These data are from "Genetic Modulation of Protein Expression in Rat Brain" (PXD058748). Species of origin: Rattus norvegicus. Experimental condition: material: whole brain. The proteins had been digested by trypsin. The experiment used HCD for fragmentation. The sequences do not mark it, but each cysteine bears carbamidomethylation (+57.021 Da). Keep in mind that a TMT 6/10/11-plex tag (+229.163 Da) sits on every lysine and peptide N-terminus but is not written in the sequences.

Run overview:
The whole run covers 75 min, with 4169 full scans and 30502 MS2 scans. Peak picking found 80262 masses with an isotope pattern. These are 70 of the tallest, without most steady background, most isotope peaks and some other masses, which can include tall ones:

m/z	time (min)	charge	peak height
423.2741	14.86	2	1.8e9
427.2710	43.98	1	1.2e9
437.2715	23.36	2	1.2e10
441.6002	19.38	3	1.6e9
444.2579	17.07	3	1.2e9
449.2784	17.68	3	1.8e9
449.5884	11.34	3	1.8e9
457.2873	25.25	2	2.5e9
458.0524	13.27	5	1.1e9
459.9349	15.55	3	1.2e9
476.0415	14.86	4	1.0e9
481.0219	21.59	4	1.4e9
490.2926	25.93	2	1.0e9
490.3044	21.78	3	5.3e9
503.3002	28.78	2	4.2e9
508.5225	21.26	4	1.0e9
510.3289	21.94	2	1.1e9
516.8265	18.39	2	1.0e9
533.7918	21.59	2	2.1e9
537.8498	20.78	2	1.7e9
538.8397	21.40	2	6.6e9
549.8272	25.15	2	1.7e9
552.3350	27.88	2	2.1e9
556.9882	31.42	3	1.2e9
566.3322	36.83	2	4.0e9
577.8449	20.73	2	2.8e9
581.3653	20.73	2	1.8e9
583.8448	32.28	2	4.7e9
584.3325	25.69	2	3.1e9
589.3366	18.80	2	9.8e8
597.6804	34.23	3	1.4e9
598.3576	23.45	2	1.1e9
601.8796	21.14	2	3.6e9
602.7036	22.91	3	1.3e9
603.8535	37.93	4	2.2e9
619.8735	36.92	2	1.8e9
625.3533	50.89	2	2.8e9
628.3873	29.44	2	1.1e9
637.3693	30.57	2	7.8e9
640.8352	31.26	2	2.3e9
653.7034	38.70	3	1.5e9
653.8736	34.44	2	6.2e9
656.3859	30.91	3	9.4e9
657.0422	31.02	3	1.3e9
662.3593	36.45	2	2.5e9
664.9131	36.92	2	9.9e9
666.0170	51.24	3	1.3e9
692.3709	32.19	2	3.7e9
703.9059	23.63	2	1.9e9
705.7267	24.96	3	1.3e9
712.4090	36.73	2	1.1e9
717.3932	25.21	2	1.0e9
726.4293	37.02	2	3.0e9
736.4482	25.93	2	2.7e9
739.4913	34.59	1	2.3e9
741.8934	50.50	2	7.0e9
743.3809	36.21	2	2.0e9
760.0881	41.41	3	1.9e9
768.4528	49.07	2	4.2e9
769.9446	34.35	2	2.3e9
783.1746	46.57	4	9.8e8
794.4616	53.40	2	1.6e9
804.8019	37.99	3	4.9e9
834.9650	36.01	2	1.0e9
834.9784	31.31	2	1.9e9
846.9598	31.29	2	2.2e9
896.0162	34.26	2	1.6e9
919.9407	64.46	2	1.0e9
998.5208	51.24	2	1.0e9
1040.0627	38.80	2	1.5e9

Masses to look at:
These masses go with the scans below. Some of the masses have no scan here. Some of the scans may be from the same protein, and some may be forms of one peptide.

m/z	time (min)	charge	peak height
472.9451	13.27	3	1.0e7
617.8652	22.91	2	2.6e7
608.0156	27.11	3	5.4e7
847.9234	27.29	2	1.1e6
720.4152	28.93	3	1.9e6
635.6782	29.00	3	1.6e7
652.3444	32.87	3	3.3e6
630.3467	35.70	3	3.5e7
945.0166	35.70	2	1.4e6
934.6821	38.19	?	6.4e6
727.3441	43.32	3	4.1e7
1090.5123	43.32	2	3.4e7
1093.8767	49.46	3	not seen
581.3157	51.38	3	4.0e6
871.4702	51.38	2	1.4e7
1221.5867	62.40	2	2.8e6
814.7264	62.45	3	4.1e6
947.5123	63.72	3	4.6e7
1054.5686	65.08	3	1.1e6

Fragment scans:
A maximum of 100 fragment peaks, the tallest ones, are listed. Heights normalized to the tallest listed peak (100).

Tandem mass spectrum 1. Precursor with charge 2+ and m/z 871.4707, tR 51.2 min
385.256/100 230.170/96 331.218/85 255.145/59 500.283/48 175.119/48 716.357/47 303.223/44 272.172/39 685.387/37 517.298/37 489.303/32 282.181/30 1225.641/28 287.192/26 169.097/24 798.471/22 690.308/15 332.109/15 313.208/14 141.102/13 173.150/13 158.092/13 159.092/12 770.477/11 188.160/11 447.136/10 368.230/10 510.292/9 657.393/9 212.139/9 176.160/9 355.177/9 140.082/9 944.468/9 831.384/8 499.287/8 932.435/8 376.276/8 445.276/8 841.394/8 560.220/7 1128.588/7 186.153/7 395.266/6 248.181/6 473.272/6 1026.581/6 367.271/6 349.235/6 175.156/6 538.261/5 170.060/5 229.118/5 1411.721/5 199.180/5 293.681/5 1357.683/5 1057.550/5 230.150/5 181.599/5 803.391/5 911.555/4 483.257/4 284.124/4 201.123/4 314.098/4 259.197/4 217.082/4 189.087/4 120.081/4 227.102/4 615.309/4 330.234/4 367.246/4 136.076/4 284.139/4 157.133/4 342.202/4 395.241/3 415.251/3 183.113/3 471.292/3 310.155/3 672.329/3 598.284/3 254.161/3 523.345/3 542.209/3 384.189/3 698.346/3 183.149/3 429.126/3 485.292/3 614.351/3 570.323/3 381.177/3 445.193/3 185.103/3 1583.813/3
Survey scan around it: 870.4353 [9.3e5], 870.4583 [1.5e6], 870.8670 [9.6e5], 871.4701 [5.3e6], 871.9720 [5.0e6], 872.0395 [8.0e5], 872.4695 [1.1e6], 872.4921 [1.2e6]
Sequence: TWPAIIDTDDLPR
Est. probability: 0.99
Other possibilities: nothing close
Protein: Disco-interacting protein 2 homolog B (Dip2b, A0ABK0M0J6)
Annotation: 385.256 -> y3; 230.170 -> whole tag; 331.218 -> b1; 255.145 -> y2-NH3; 500.283 -> y4; 175.119 -> y1; 716.357 -> y6; 303.223 -> a1; 272.172 -> y2; 685.387 -> b4; 517.298 -> b2; 489.303 -> a2; 282.181 -> internal PAI; 1225.641 -> y11; 169.097 -> internal PA; 798.471 -> b5; 332.109 -> internal DTD; 141.102 -> internal PA-CO; 158.092 -> y1-NH3; 159.092 -> immonium W; 770.477 -> a5; 447.136 -> internal DTDD; 368.230 -> y3-NH3; 510.292 -> internal PAIID; 657.393 -> a4; 355.177 -> internal WPA; 944.468 -> y8; 831.384 -> y7; 499.287 -> b2-H2O; 1128.588 -> y10; 395.266 -> internal PAII; 1026.581 -> b7; 229.118 -> internal ID; 1411.721 -> y12; 1357.683 -> b10; 1057.550 -> y9; 911.555 -> b6; 483.257 -> y4-NH3; 201.123 -> internal ID-CO; 314.098 -> internal DTD-H2O; 217.082 -> internal DT; 189.087 -> internal DT-CO; 615.309 -> y5; 367.246 -> y3-H2O; 284.139 -> internal WP; 342.202 -> internal IID; 598.284 -> y5-NH3; 254.161 -> y2-H2O; 698.346 -> y6-H2O; 614.351 -> b3; 445.193 -> internal IDTD

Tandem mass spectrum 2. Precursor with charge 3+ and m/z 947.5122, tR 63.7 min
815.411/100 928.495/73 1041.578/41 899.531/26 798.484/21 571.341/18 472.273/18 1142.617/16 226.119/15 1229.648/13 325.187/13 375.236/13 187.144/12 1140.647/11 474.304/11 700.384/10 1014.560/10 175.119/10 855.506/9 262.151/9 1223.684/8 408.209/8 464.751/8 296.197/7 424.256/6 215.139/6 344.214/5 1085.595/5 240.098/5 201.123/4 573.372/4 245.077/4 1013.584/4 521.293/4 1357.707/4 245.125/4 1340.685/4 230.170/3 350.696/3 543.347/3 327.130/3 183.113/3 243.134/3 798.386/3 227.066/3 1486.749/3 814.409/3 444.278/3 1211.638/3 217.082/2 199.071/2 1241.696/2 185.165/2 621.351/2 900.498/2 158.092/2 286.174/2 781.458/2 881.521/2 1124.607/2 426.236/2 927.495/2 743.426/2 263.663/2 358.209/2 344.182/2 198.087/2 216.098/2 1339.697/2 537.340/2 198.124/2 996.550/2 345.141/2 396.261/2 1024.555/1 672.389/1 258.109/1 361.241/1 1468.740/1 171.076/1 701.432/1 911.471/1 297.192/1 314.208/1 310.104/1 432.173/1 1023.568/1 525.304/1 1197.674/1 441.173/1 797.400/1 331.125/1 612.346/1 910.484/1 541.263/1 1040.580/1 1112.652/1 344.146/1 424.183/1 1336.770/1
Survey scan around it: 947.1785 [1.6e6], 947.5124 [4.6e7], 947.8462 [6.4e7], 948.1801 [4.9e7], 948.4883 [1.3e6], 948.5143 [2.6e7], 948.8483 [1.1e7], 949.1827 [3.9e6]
Sequence: NQVEDLLVTLEQSGADTPQVVLSR
Est. probability: 0.99
Other possibilities: nothing close
Protein: Nicastrin (Ncstn, Q8CGU6)
Annotation: 815.411 -> b5; 928.495 -> b6; 1041.578 -> b7; 899.531 -> y8; 798.484 -> y7; 571.341 -> b3; 472.273 -> b2; 1142.617 -> y11; 226.119 -> internal PQ; 1229.648 -> y12; 325.187 -> internal PQV; 375.236 -> y3; 187.144 -> internal TL-CO; 1140.647 -> b8; 474.304 -> y4; 700.384 -> b4; 1014.560 -> y9; 175.119 -> y1; 262.151 -> y2; 1223.684 -> b9-H2O; 296.197 -> internal LVT-H2O; 424.256 -> internal PQVV; 215.139 -> internal TL; 344.214 -> b1; 1085.595 -> y10; 240.098 -> internal EQ-H2O; 201.123 -> internal VT; 573.372 -> y5; 245.077 -> internal ED; 1013.584 -> a7; 1357.707 -> y13; 245.125 -> y2-NH3; 1340.685 -> y13-NH3; 230.170 -> whole tag; 543.347 -> a3; 327.130 -> internal EQS-H2O; 183.113 -> internal VT-H2O; 243.134 -> internal LE; 798.386 -> b5-NH3; 227.066 -> internal ED-H2O; 1486.749 -> y14; 444.278 -> a2; 1211.638 -> y12-H2O; 217.082 -> internal DT; 199.071 -> internal DT-H2O; 1241.696 -> b9; 900.498 -> a6; 158.092 -> y1-NH3; 781.458 -> y7-NH3; 881.521 -> y8-H2O; 1124.607 -> y11-H2O; 426.236 -> internal TPQV; 358.209 -> y3-NH3; 344.182 -> internal TLE; 198.087 -> internal QS-H2O; 216.098 -> internal QS; 1339.697 -> y13-H2O; 537.340 -> internal PQVVL; 198.124 -> internal PQ-CO; 996.550 -> y9-H2O; 345.141 -> internal EQS; 1024.555 -> b7-NH3; 672.389 -> a4; 258.109 -> internal EQ; 1468.740 -> y14-H2O; 701.432 -> y6; 911.471 -> b6-NH3; 314.208 -> internal LVT; 1023.568 -> b7-H2O; 797.400 -> b5-H2O; 331.125 -> internal SGAD; 910.484 -> b6-H2O; 1112.652 -> a8; 344.146 -> internal VED; 1336.770 -> b10-H2O

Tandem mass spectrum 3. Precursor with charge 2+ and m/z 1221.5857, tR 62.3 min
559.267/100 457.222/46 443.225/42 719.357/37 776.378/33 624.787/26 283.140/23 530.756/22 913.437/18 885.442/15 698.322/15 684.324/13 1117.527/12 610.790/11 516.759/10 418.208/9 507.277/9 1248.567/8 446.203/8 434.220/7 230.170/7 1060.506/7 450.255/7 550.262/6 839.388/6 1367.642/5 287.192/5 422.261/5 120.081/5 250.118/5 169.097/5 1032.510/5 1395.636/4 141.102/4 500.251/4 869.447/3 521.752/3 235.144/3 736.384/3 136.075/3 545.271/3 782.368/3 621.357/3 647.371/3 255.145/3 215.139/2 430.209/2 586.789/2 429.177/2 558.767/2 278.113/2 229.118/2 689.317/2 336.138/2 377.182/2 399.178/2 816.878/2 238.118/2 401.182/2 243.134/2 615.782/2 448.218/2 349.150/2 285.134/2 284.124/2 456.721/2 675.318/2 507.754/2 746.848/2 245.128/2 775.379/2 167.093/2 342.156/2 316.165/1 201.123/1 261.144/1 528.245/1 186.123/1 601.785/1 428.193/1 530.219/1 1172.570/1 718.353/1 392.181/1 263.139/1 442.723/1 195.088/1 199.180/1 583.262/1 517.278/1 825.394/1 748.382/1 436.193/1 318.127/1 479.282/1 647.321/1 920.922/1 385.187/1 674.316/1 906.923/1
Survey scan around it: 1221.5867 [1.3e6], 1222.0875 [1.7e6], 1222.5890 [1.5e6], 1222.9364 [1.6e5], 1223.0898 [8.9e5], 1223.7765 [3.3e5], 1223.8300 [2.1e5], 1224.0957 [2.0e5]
Sequence: GYGPDGHFGMFPANYVELIE
Est. probability: 0.99
Other possibilities: nothing close
Protein: Drebrin-like protein (Dbnl, Q9JHL4)
Annotation: 719.357 -> b5; 776.378 -> b6; 624.787 -> b10++; 283.140 -> internal PAN; 913.437 -> b7; 885.442 -> a7; 698.322 -> b11++; 1117.527 -> b9; 507.277 -> b3; 1248.567 -> b10; 446.203 -> internal PANY; 230.170 -> whole tag; 1060.506 -> b8; 450.255 -> b2; 839.388 -> b14++; 1367.642 -> a11; 287.192 -> b1; 422.261 -> a2; 120.081 -> immonium F; 1032.510 -> a8; 1395.636 -> b11; 136.075 -> immonium Y; 545.271 -> internal PANYV; 782.368 -> b13++; 430.209 -> internal FPAN; 689.317 -> b11-H2O++; 336.138 -> internal FGM; 377.182 -> internal NYV; 399.178 -> internal GHFG; 243.134 -> y2-H2O; 615.782 -> b10-H2O++; 448.218 -> internal ANYV; 349.150 -> internal ANY; 746.848 -> b12++; 342.156 -> internal GHF; 316.165 -> internal FPA; 261.144 -> y2; 392.181 -> internal YVE; 825.394 -> y14-NH3++; 748.382 -> a6; 479.282 -> a3; 920.922 -> b15++; 674.316 -> internal PANYVE

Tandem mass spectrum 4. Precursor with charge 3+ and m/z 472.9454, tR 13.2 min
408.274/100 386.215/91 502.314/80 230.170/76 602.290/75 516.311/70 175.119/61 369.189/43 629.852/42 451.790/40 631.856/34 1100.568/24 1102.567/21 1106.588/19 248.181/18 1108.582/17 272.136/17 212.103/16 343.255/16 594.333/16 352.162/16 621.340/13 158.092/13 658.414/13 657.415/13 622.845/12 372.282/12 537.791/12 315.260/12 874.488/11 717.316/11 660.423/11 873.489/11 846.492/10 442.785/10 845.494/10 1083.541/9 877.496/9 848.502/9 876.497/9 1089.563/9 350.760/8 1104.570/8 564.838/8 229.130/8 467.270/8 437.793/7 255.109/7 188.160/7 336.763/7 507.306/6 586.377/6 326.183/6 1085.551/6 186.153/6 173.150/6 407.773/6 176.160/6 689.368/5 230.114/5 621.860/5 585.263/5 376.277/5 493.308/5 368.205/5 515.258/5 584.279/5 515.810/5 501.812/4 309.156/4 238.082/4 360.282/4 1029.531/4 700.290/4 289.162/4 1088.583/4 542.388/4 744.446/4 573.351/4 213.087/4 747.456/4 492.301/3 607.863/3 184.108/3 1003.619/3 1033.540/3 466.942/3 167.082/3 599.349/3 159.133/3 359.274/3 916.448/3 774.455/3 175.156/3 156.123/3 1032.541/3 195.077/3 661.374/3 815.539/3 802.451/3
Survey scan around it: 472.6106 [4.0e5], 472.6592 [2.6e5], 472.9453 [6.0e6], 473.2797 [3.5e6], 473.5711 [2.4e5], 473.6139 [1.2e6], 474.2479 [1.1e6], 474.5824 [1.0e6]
Sequence: LKDSEPNR
Est. probability: 0.99
Other possibilities: nothing close
Protein: threonine--tRNA ligase (Tars3, A0A8I6AAW1)
Annotation: 408.274 -> b3++; 386.215 -> y3; 230.170 -> whole tag; 602.290 -> y5; 516.311 -> b5++; 175.119 -> y1; 369.189 -> y3-NH3; 451.790 -> b4++; 272.136 -> y2-NH3; 212.103 -> internal PN; 343.255 -> b1; 158.092 -> y1-NH3; 537.791 -> y7++; 315.260 -> a1; 717.316 -> y6; 442.785 -> b4-H2O++; 350.760 -> b2++; 564.838 -> b6++; 467.270 -> prec-NH3+++; 507.306 -> b5-H2O++; 689.368 -> internal KDSE; 621.860 -> b7++; 585.263 -> y5-NH3; 368.205 -> y3-H2O; 515.258 -> y4; 584.279 -> y5-H2O; 700.290 -> y6-NH3; 289.162 -> y2; 184.108 -> internal PN-CO; 466.942 -> prec-H2O+++; 815.539 -> b3

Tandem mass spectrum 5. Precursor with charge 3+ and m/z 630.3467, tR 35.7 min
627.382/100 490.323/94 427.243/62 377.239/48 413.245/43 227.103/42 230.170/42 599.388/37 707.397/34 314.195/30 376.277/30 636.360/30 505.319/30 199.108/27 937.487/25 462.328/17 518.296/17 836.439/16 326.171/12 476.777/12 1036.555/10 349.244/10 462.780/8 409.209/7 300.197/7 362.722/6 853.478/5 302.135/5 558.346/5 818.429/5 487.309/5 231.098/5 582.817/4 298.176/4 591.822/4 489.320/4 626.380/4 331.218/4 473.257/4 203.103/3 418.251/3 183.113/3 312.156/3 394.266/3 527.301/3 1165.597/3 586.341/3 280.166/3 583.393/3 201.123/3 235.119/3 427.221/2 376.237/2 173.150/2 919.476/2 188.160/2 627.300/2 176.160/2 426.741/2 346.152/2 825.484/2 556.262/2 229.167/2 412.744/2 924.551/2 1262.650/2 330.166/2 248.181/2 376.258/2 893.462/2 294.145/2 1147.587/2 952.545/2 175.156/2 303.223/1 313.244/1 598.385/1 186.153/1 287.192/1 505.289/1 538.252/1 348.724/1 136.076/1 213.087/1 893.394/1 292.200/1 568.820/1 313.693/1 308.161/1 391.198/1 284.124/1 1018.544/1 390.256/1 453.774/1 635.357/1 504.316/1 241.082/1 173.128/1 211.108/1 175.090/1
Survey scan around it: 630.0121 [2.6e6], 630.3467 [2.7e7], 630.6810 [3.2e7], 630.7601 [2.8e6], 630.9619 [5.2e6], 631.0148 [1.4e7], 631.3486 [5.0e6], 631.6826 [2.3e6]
Sequence: FLHPEVTEAMEK
Est. probability: 0.99
Other possibilities: nothing close
Protein: Ubiquitin-like protein 4A (Ubl4a, B2GV38)
Annotation: 627.382 -> b3; 490.323 -> b2; 427.243 -> b5++; 377.239 -> b1; 227.103 -> internal PE; 230.170 -> whole tag; 599.388 -> a3; 707.397 -> y4; 314.195 -> b3++; 376.277 -> y1; 636.360 -> y3; 505.319 -> y2; 199.108 -> internal PE-CO; 937.487 -> y6; 462.328 -> a2; 518.296 -> b7-H2O++; 836.439 -> y5; 326.171 -> internal PEV; 476.777 -> b6++; 1036.555 -> y7; 349.244 -> a1; 362.722 -> b4++; 853.478 -> b5; 302.135 -> internal TEA; 818.429 -> y5-H2O; 487.309 -> y2-H2O; 231.098 -> internal TE; 582.817 -> b8-H2O++; 591.822 -> b8++; 203.103 -> internal TE-CO; 183.113 -> internal VT-H2O; 312.156 -> internal EVT-H2O; 527.301 -> b7++; 1165.597 -> y8; 201.123 -> internal VT; 235.119 -> internal HP; 427.221 -> internal PEVT; 919.476 -> y6-H2O; 627.300 -> internal PEVTEA; 825.484 -> a5; 556.262 -> internal PEVTE; 924.551 -> a6; 1262.650 -> y9; 330.166 -> internal EVT; 1147.587 -> y8-H2O; 952.545 -> b6; 213.087 -> internal TE-H2O; 308.161 -> internal PEV-H2O; 284.124 -> internal TEA-H2O; 1018.544 -> y7-H2O; 173.128 -> internal VT-CO

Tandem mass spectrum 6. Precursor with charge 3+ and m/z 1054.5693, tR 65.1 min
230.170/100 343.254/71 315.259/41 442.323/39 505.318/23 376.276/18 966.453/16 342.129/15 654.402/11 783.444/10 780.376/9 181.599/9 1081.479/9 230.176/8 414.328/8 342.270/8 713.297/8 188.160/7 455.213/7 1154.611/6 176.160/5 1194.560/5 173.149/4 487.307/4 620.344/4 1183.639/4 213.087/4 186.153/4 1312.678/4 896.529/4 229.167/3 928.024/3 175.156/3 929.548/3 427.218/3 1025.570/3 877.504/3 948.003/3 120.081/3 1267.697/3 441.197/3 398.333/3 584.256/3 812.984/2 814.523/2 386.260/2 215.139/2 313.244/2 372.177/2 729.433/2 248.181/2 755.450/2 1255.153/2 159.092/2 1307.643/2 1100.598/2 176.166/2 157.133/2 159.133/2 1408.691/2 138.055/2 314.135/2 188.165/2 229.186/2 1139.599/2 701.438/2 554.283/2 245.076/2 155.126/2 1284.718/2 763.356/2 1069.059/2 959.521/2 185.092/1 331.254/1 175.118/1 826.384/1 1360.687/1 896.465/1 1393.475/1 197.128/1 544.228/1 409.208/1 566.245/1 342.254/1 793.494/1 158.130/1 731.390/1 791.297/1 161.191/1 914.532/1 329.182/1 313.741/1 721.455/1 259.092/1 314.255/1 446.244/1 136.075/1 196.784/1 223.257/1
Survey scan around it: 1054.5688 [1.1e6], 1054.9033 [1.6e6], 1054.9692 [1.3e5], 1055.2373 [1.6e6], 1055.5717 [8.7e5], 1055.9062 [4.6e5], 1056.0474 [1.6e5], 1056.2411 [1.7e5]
Sequence: IVPDEIEEIKETLIDWCDEK
Est. probability: 0.99
Other possibilities: nothing close
Protein: Gephyrin (Gphn, Q03555)
Annotation: 230.170 -> whole tag; 343.254 -> b1; 315.259 -> a1; 442.323 -> b2; 505.318 -> y2; 376.276 -> y1; 966.453 -> y5; 342.129 -> internal PDE; 654.402 -> b4; 783.444 -> b5; 780.376 -> y4; 1081.479 -> y6; 414.328 -> a2; 713.297 -> internal PDEIEE; 455.213 -> internal PDEI; 1154.611 -> b8; 1194.560 -> y7; 487.307 -> y2-H2O; 620.344 -> y3; 213.087 -> internal PD; 896.529 -> b6; 928.024 -> b12++; 1025.570 -> b7; 877.504 -> b11++; 948.003 -> y11++; 1267.697 -> b9; 441.197 -> internal VPDE; 584.256 -> internal PDEIE; 812.984 -> b10++; 215.139 -> internal TL; 372.177 -> internal EIE; 729.433 -> internal EEIK; 755.450 -> a5; 159.092 -> immonium W; 1307.643 -> y8; 1408.691 -> y9; 701.438 -> internal IKET; 245.076 -> internal DE; 763.356 -> y4-NH3; 1069.059 -> y13++; 185.092 -> internal PD-CO; 1360.687 -> y18++; 197.128 -> internal VP; 259.092 -> internal EE

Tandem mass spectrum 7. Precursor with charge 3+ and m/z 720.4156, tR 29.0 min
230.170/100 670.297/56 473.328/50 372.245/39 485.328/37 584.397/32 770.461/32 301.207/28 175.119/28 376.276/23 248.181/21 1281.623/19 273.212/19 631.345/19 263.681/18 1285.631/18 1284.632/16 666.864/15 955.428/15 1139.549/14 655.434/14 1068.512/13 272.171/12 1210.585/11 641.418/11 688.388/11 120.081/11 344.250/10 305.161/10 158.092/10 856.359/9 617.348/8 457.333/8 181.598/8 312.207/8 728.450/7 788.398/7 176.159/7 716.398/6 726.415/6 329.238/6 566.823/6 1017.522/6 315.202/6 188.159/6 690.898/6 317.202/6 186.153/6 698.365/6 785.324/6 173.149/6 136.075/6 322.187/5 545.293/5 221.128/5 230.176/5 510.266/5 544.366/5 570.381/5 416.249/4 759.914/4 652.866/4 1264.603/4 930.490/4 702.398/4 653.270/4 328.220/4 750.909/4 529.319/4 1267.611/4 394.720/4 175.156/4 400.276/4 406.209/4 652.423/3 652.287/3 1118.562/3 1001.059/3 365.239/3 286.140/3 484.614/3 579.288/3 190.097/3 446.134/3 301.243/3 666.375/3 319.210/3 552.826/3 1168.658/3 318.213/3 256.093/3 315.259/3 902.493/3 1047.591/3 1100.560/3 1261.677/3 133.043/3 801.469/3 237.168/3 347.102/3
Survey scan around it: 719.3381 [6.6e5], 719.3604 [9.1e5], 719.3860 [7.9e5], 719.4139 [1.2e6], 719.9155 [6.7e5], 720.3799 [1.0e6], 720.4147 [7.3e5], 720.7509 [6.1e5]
Sequence: WETKEEAVSPAPK
Est. probability: 0.99
Other possibilities: nothing close
Protein: Coiled-coil domain containing 9 (Ccdc9, M0RA86)
Annotation: 230.170 -> whole tag; 473.328 -> y2; 376.276 -> y1; 631.345 -> b6++; 666.864 -> b7++; 641.418 -> y4; 728.450 -> y5; 716.398 -> b8++; 566.823 -> b5++; 545.293 -> b2; 544.366 -> y3; 416.249 -> b1; 759.914 -> b9++; 750.909 -> b9-H2O++; 1261.677 -> b6; 237.168 -> y2++
Further peaks fit a co-eluting peptide: AAIVADCSTFR, 2+, precursor 720.38. Ions: 175.119 -> y1; 322.187 -> y2; 372.245 -> b2; 485.328 -> b3; 510.266 -> y4; 584.397 -> b4; 655.434 -> b5; 670.297 -> y5; 770.461 -> b6; 785.324 -> y6; 856.359 -> y7; 930.490 -> b7; 955.428 -> y8; 1017.522 -> b8; 1068.512 -> y9; 1139.549 -> y10

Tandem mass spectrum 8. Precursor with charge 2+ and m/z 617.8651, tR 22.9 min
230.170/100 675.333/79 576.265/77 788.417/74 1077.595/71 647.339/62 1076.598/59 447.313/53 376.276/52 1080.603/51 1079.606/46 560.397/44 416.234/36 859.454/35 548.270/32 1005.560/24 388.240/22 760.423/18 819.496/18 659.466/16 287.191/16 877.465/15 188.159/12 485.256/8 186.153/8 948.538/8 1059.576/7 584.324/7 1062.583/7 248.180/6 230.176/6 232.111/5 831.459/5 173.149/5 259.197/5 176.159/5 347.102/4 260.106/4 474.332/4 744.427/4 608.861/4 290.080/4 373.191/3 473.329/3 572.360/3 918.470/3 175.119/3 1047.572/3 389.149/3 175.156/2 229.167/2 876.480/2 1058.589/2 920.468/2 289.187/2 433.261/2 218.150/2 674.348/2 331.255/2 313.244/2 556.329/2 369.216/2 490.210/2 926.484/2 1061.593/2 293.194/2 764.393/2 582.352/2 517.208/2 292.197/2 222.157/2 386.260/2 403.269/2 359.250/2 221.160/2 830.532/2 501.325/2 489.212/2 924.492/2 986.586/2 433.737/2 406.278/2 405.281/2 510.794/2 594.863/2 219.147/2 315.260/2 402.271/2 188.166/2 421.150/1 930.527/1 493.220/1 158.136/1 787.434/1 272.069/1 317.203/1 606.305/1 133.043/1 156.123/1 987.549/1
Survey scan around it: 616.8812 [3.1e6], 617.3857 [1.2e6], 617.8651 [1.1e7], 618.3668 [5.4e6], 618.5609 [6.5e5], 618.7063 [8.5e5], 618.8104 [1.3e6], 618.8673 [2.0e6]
Sequence: GECVLAK
Est. probability: 0.99
Other possibilities: nothing close
Protein: Gephyrin (Gphn, Q03555)
Annotation: 230.170 -> whole tag; 675.333 -> b4; 576.265 -> b3; 788.417 -> b5; 647.339 -> a4; 447.313 -> y2; 376.276 -> y1; 560.397 -> y3; 416.234 -> b2; 859.454 -> b6; 548.270 -> a3; 388.240 -> a2; 760.423 -> a5; 819.496 -> y5; 659.466 -> y4; 287.191 -> b1; 948.538 -> y6; 232.111 -> internal CV-CO; 831.459 -> a6; 259.197 -> a1; 260.106 -> internal CV; 608.861 -> prec-H2O++; 290.080 -> internal EC; 373.191 -> internal CVL; 389.149 -> internal ECV; 359.250 -> y1-NH3; 930.527 -> y6-H2O; 272.069 -> internal EC-H2O; 133.043 -> immonium C(cam)

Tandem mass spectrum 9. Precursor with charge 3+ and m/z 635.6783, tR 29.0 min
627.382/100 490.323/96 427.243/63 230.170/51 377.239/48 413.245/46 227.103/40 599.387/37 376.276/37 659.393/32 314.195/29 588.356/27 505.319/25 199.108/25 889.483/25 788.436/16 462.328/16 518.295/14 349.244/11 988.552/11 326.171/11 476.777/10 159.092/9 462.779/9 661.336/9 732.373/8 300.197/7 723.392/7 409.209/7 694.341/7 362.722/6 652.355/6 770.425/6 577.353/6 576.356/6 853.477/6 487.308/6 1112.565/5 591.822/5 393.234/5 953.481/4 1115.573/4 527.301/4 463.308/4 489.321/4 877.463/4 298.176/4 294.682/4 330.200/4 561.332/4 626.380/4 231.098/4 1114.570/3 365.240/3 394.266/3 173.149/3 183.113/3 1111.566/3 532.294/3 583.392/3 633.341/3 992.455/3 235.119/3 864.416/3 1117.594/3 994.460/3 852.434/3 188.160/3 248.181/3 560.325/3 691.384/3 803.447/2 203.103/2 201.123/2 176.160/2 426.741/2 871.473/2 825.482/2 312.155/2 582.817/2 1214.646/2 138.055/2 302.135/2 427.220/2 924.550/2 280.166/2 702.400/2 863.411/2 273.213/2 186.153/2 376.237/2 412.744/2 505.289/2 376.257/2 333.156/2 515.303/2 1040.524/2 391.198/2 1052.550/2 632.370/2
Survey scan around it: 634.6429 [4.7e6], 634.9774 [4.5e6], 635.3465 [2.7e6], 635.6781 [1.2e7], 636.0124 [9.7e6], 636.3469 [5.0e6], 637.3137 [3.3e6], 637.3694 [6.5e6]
Compared with scan 5, this peptide measures about 15.99 Da heavier. The peaks in common include that scan's b4++, b5, b5++, b6++, b7++, b8++, y1 and y2. Shifted by that mass: that scan's y3 to 652.355, y4 to 723.392, y5 to 852.434, y6 to 953.481, y7 to 1052.550.
Sequence: FLHPEVTEAM[Oxidation]EK
Est. probability: 0.99
Other possibilities: nothing close
Protein: Ubiquitin-like protein 4A (Ubl4a, B2GV38)
Annotation: 627.382 -> b3; 490.323 -> b2; 427.243 -> b5++; 230.170 -> whole tag; 377.239 -> b1; 227.103 -> internal PE; 599.387 -> a3; 376.276 -> y1; 659.393 -> y4-CH4SO; 314.195 -> b3++; 588.356 -> y3-CH4SO; 505.319 -> y2; 199.108 -> internal PE-CO; 889.483 -> y6-CH4SO; 788.436 -> y5-CH4SO; 462.328 -> a2; 518.295 -> b7-H2O++; 349.244 -> a1; 988.552 -> y7-CH4SO; 326.171 -> internal PEV; 476.777 -> b6++; 723.392 -> y4; 362.722 -> b4++; 652.355 -> y3; 853.477 -> b5; 487.308 -> y2-H2O; 591.822 -> b8++; 953.481 -> y6; 527.301 -> b7++; 231.098 -> internal TE; 183.113 -> internal VT-H2O; 235.119 -> internal HP; 1117.594 -> y8-CH4SO; 852.434 -> y5; 203.103 -> internal TE-CO; 201.123 -> internal VT; 825.482 -> a5; 582.817 -> b8-H2O++; 1214.646 -> y9-CH4SO; 302.135 -> internal TEA; 427.220 -> internal PEVT; 1052.550 -> y7

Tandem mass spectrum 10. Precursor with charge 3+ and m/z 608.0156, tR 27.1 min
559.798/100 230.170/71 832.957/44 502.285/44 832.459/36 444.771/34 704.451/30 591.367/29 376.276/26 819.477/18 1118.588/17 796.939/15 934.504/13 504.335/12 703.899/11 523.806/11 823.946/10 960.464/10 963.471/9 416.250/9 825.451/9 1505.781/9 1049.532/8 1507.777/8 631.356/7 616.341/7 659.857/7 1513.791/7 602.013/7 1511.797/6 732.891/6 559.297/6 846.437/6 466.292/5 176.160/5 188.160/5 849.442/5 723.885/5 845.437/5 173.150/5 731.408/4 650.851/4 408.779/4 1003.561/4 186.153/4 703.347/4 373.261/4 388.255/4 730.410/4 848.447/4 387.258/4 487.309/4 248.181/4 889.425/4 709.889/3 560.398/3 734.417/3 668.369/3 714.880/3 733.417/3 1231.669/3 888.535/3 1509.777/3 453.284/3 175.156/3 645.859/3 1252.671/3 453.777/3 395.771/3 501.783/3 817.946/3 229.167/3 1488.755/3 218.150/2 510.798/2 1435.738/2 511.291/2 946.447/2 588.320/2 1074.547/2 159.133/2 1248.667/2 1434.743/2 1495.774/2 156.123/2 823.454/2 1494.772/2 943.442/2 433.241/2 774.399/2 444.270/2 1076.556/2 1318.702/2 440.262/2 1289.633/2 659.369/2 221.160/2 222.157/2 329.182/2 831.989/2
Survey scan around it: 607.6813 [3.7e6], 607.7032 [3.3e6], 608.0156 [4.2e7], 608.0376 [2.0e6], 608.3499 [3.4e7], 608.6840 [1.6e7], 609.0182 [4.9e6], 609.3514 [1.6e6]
Sequence: WKDDDISQK
Est. probability: 0.99
Other possibilities: nothing close
Protein: Holocytochrome c-type synthase (Hccs, D3ZL85)
Annotation: 559.798 -> b5++; 230.170 -> whole tag; 502.285 -> b4++; 444.771 -> b3++; 704.451 -> y4; 591.367 -> y3; 376.276 -> y1; 819.477 -> y5; 1118.588 -> b5; 934.504 -> y6; 504.335 -> y2; 703.899 -> y8++; 416.250 -> b1; 1049.532 -> y7; 616.341 -> b6++; 659.857 -> b7++; 602.013 -> prec-H2O+++; 723.885 -> b8++; 650.851 -> b7-H2O++; 1003.561 -> b4; 703.347 -> internal KDDD; 388.255 -> a1; 387.258 -> b2++; 487.309 -> y2-NH3; 714.880 -> b8-H2O++; 1231.669 -> b6; 888.535 -> b3; 588.320 -> internal KDD; 1318.702 -> b7; 329.182 -> internal ISQ

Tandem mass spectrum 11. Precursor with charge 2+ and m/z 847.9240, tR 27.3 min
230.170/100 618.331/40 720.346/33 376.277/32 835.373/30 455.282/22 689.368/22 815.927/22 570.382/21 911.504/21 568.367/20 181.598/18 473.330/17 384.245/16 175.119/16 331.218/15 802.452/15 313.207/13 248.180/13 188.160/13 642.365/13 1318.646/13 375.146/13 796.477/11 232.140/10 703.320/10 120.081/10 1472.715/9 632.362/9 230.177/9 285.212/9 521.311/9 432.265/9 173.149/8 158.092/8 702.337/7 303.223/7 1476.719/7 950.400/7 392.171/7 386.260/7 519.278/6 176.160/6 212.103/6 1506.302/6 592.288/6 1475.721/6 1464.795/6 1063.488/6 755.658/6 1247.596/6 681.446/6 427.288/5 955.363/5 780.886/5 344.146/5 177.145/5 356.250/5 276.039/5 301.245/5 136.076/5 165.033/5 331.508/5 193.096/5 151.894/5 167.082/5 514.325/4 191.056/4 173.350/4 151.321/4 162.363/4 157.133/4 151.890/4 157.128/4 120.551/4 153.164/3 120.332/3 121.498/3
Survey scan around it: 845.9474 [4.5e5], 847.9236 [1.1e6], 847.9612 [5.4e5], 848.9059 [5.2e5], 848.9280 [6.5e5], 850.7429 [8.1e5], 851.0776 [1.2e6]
Sequence: M[Oxidation]AAILDDQTVCGR
Est. probability: 0.99
Other possibilities: nothing close
Protein: Glutamate receptor ionotropic, kainate 5 (Grik5, Q63273)
Annotation: 230.170 -> whole tag; 720.346 -> y6; 835.373 -> y7; 455.282 -> b3-CH4SO; 815.927 -> prec-CH4SO++; 911.504 -> b7-CH4SO; 568.367 -> b4-CH4SO; 384.245 -> b2-CH4SO; 175.119 -> y1; 1318.646 -> y12; 375.146 -> y3-NH3; 796.477 -> b6-CH4SO; 232.140 -> y2; 703.320 -> y6-NH3; 632.362 -> b4; 158.092 -> y1-NH3; 702.337 -> y6-H2O; 950.400 -> y8; 392.171 -> y3; 519.278 -> b3; 592.288 -> y5; 1063.488 -> y9; 1247.596 -> y11; 681.446 -> b5-CH4SO; 344.146 -> internal LDD

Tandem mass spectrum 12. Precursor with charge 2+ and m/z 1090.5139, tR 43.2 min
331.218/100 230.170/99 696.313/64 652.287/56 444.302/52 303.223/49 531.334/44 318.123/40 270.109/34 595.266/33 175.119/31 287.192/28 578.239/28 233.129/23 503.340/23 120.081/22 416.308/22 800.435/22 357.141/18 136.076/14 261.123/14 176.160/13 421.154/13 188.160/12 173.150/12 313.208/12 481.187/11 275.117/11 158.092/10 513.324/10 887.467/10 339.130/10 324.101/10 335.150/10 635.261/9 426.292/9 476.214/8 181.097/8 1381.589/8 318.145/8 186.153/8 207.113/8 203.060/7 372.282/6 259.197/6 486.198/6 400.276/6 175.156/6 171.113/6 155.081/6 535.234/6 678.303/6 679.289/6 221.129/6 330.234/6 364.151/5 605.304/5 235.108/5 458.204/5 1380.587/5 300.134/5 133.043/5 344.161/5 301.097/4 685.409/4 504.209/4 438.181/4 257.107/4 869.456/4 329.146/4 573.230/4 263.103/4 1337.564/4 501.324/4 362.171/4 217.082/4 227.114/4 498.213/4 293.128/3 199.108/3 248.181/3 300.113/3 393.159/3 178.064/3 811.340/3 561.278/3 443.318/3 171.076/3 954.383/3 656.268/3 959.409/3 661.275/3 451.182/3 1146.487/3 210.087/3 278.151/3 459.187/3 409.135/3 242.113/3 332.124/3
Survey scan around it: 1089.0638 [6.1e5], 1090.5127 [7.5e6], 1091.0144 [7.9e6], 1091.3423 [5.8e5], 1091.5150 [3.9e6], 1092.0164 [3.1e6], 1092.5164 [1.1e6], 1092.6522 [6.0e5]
Sequence: TLSPGDSFSTFDTPYCR
Est. probability: 0.99
Other possibilities: nothing close
Protein: Omega-amidase NIT2 (Nit2, Q497B0)
Annotation: 331.218 -> b1; 230.170 -> whole tag; 696.313 -> y5; 444.302 -> b2; 303.223 -> a1; 531.334 -> b3; 318.123 -> y2-NH3; 270.109 -> internal PGD; 595.266 -> y4; 175.119 -> y1; 578.239 -> y4-NH3; 233.129 -> internal PY-CO; 503.340 -> a3; 120.081 -> immonium F; 416.308 -> a2; 800.435 -> b6; 357.141 -> internal SPGD; 136.076 -> immonium Y; 261.123 -> internal PY; 421.154 -> internal PYC; 481.187 -> y3-NH3; 158.092 -> y1-NH3; 513.324 -> b3-H2O; 887.467 -> b7; 324.101 -> internal YC; 335.150 -> y2; 426.292 -> b2-H2O; 181.097 -> internal TP-H2O; 1381.589 -> y11 13C; 207.113 -> internal SF-CO; 171.113 -> internal TP-CO; 155.081 -> internal PG; 678.303 -> y5-H2O; 679.289 -> y5-NH3; 364.151 -> internal TFD; 235.108 -> internal SF; 1380.587 -> y11; 133.043 -> immonium C(cam); 344.161 -> internal TPY-H2O; 685.409 -> b5; 504.209 -> internal PGDSF; 869.456 -> b7-H2O; 263.103 -> internal FD; 362.171 -> internal TPY; 217.082 -> internal DT; 498.213 -> y3; 199.108 -> internal TP; 811.340 -> y6; 451.182 -> internal STFD; 1146.487 -> y9; 242.113 -> internal SPG

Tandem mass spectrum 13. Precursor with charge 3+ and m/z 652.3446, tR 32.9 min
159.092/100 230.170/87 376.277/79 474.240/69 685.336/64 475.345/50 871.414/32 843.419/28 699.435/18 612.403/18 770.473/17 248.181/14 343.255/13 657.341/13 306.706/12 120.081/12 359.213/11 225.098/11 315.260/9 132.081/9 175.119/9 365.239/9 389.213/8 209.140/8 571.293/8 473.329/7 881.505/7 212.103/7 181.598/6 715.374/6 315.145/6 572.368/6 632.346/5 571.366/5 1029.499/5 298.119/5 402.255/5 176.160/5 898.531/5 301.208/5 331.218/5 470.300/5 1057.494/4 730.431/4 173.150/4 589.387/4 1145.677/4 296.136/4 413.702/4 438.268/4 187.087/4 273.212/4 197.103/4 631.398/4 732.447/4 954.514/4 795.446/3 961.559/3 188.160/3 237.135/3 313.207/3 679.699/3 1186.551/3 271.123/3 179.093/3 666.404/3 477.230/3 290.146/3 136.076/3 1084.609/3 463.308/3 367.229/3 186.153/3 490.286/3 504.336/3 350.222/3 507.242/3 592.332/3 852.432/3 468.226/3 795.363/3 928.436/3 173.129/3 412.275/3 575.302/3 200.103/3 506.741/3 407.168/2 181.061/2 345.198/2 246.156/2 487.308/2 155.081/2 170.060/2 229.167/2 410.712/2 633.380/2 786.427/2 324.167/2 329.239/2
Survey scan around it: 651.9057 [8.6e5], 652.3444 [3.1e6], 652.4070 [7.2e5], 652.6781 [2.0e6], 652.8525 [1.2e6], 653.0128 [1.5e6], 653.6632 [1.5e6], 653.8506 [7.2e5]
Sequence: EDPNWWQASHVK
Est. probability: 0.99
Other possibilities: nothing close
Protein: Protein associated with LIN7 2, MAGUK p55 family member (Pals2, B5DFE0)
Annotation: 159.092 -> immonium W; 230.170 -> whole tag; 376.277 -> y1; 474.240 -> b2; 685.336 -> b4; 475.345 -> y2; 871.414 -> b5; 843.419 -> a5; 699.435 -> y4; 612.403 -> y3; 770.473 -> y5; 657.341 -> a4; 306.706 -> y3++; 359.213 -> b1; 225.098 -> internal SH; 209.140 -> internal HV-CO; 571.293 -> b3; 881.505 -> y6-NH3; 212.103 -> internal PN; 315.145 -> internal WQ; 1029.499 -> a6; 898.531 -> y6; 331.218 -> a1; 1057.494 -> b6; 296.136 -> internal ASH; 197.103 -> internal SH-CO; 237.135 -> internal HV; 1084.609 -> y7; 350.222 -> y4++; 200.103 -> internal QA; 324.167 -> internal SHV

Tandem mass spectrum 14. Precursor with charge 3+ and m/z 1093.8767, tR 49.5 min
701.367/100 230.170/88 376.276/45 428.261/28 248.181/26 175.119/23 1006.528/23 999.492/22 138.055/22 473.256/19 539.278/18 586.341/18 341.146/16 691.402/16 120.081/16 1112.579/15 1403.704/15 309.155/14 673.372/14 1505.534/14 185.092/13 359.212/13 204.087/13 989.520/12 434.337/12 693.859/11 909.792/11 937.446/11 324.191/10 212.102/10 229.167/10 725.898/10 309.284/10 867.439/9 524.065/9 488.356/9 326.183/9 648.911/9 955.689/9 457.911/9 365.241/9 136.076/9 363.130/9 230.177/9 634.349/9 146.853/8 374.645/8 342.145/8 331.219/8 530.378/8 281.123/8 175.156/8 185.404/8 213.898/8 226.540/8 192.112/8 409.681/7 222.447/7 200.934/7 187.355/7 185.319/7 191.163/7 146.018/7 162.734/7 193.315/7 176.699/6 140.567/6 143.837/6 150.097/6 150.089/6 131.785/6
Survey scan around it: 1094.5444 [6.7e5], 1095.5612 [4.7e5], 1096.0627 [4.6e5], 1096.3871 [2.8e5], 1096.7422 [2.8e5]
Sequence: ENLDPSNLMPPPNQTPSPDQPFALSTSR
Est. probability: 0.90
Other possibilities: nothing close
Protein: Holocytochrome c-type synthase (Hccs, D3ZL85)
Annotation: 701.367 -> b4; 230.170 -> whole tag; 175.119 -> y1; 1006.528 -> y9; 999.492 -> b7; 473.256 -> b2; 586.341 -> b3; 341.146 -> internal PDQ; 120.081 -> immonium F; 1112.579 -> b8; 309.155 -> internal PPN; 673.372 -> a4; 359.212 -> b1; 867.439 -> b6-H2O; 634.349 -> y6; 331.219 -> a1

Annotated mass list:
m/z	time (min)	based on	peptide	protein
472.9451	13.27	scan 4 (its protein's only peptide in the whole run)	LKDSEPNR	Tars3 (rests on one peptide)
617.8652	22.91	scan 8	GECVLAK	Gphn
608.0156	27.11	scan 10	WKDDDISQK	Hccs
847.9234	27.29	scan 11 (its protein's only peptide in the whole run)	M[Oxidation]AAILDDQTVCGR	Grik5 (rests on one peptide)
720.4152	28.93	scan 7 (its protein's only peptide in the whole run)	WETKEEAVSPAPK	Ccdc9 (rests on one peptide)
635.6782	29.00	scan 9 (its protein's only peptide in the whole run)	FLHPEVTEAM[Oxidation]EK	Ubl4a (rests on one peptide)
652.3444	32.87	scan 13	EDPNWWQASHVK	Pals2
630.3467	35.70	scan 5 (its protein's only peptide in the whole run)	FLHPEVTEAMEK	Ubl4a (rests on one peptide)
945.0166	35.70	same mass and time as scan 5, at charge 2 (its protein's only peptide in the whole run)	FLHPEVTEAMEK	Ubl4a (rests on one peptide)
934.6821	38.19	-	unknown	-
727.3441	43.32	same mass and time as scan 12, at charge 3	TLSPGDSFSTFDTPYCR	Nit2
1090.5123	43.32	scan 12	TLSPGDSFSTFDTPYCR	Nit2
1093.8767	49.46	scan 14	ENLDPSNLMPPPNQTPSPDQPFALSTSR	Hccs
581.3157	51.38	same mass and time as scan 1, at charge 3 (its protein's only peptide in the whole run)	TWPAIIDTDDLPR	Dip2b (rests on one peptide)
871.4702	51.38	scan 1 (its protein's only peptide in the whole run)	TWPAIIDTDDLPR	Dip2b (rests on one peptide)
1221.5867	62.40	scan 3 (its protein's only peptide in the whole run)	GYGPDGHFGMFPANYVELIE	Dbnl (rests on one peptide)
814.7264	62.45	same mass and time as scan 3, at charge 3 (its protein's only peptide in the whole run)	GYGPDGHFGMFPANYVELIE	Dbnl (rests on one peptide)
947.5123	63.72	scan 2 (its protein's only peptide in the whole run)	NQVEDLLVTLEQSGADTPQVVLSR	Ncstn (rests on one peptide)
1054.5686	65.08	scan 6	IVPDEIEEIKETLIDWCDEK	Gphn

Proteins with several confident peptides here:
- Scans 6 and 8: 2 peptides of Gephyrin (Gphn, Q03555). These scans cover residues 58-77 and 499-505 of its 768 residues.
- Scans 10 and 14: 2 peptides of Holocytochrome c-type synthase (Hccs, D3ZL85). These scans cover residues 83-110 and 143-151 of its 274 residues.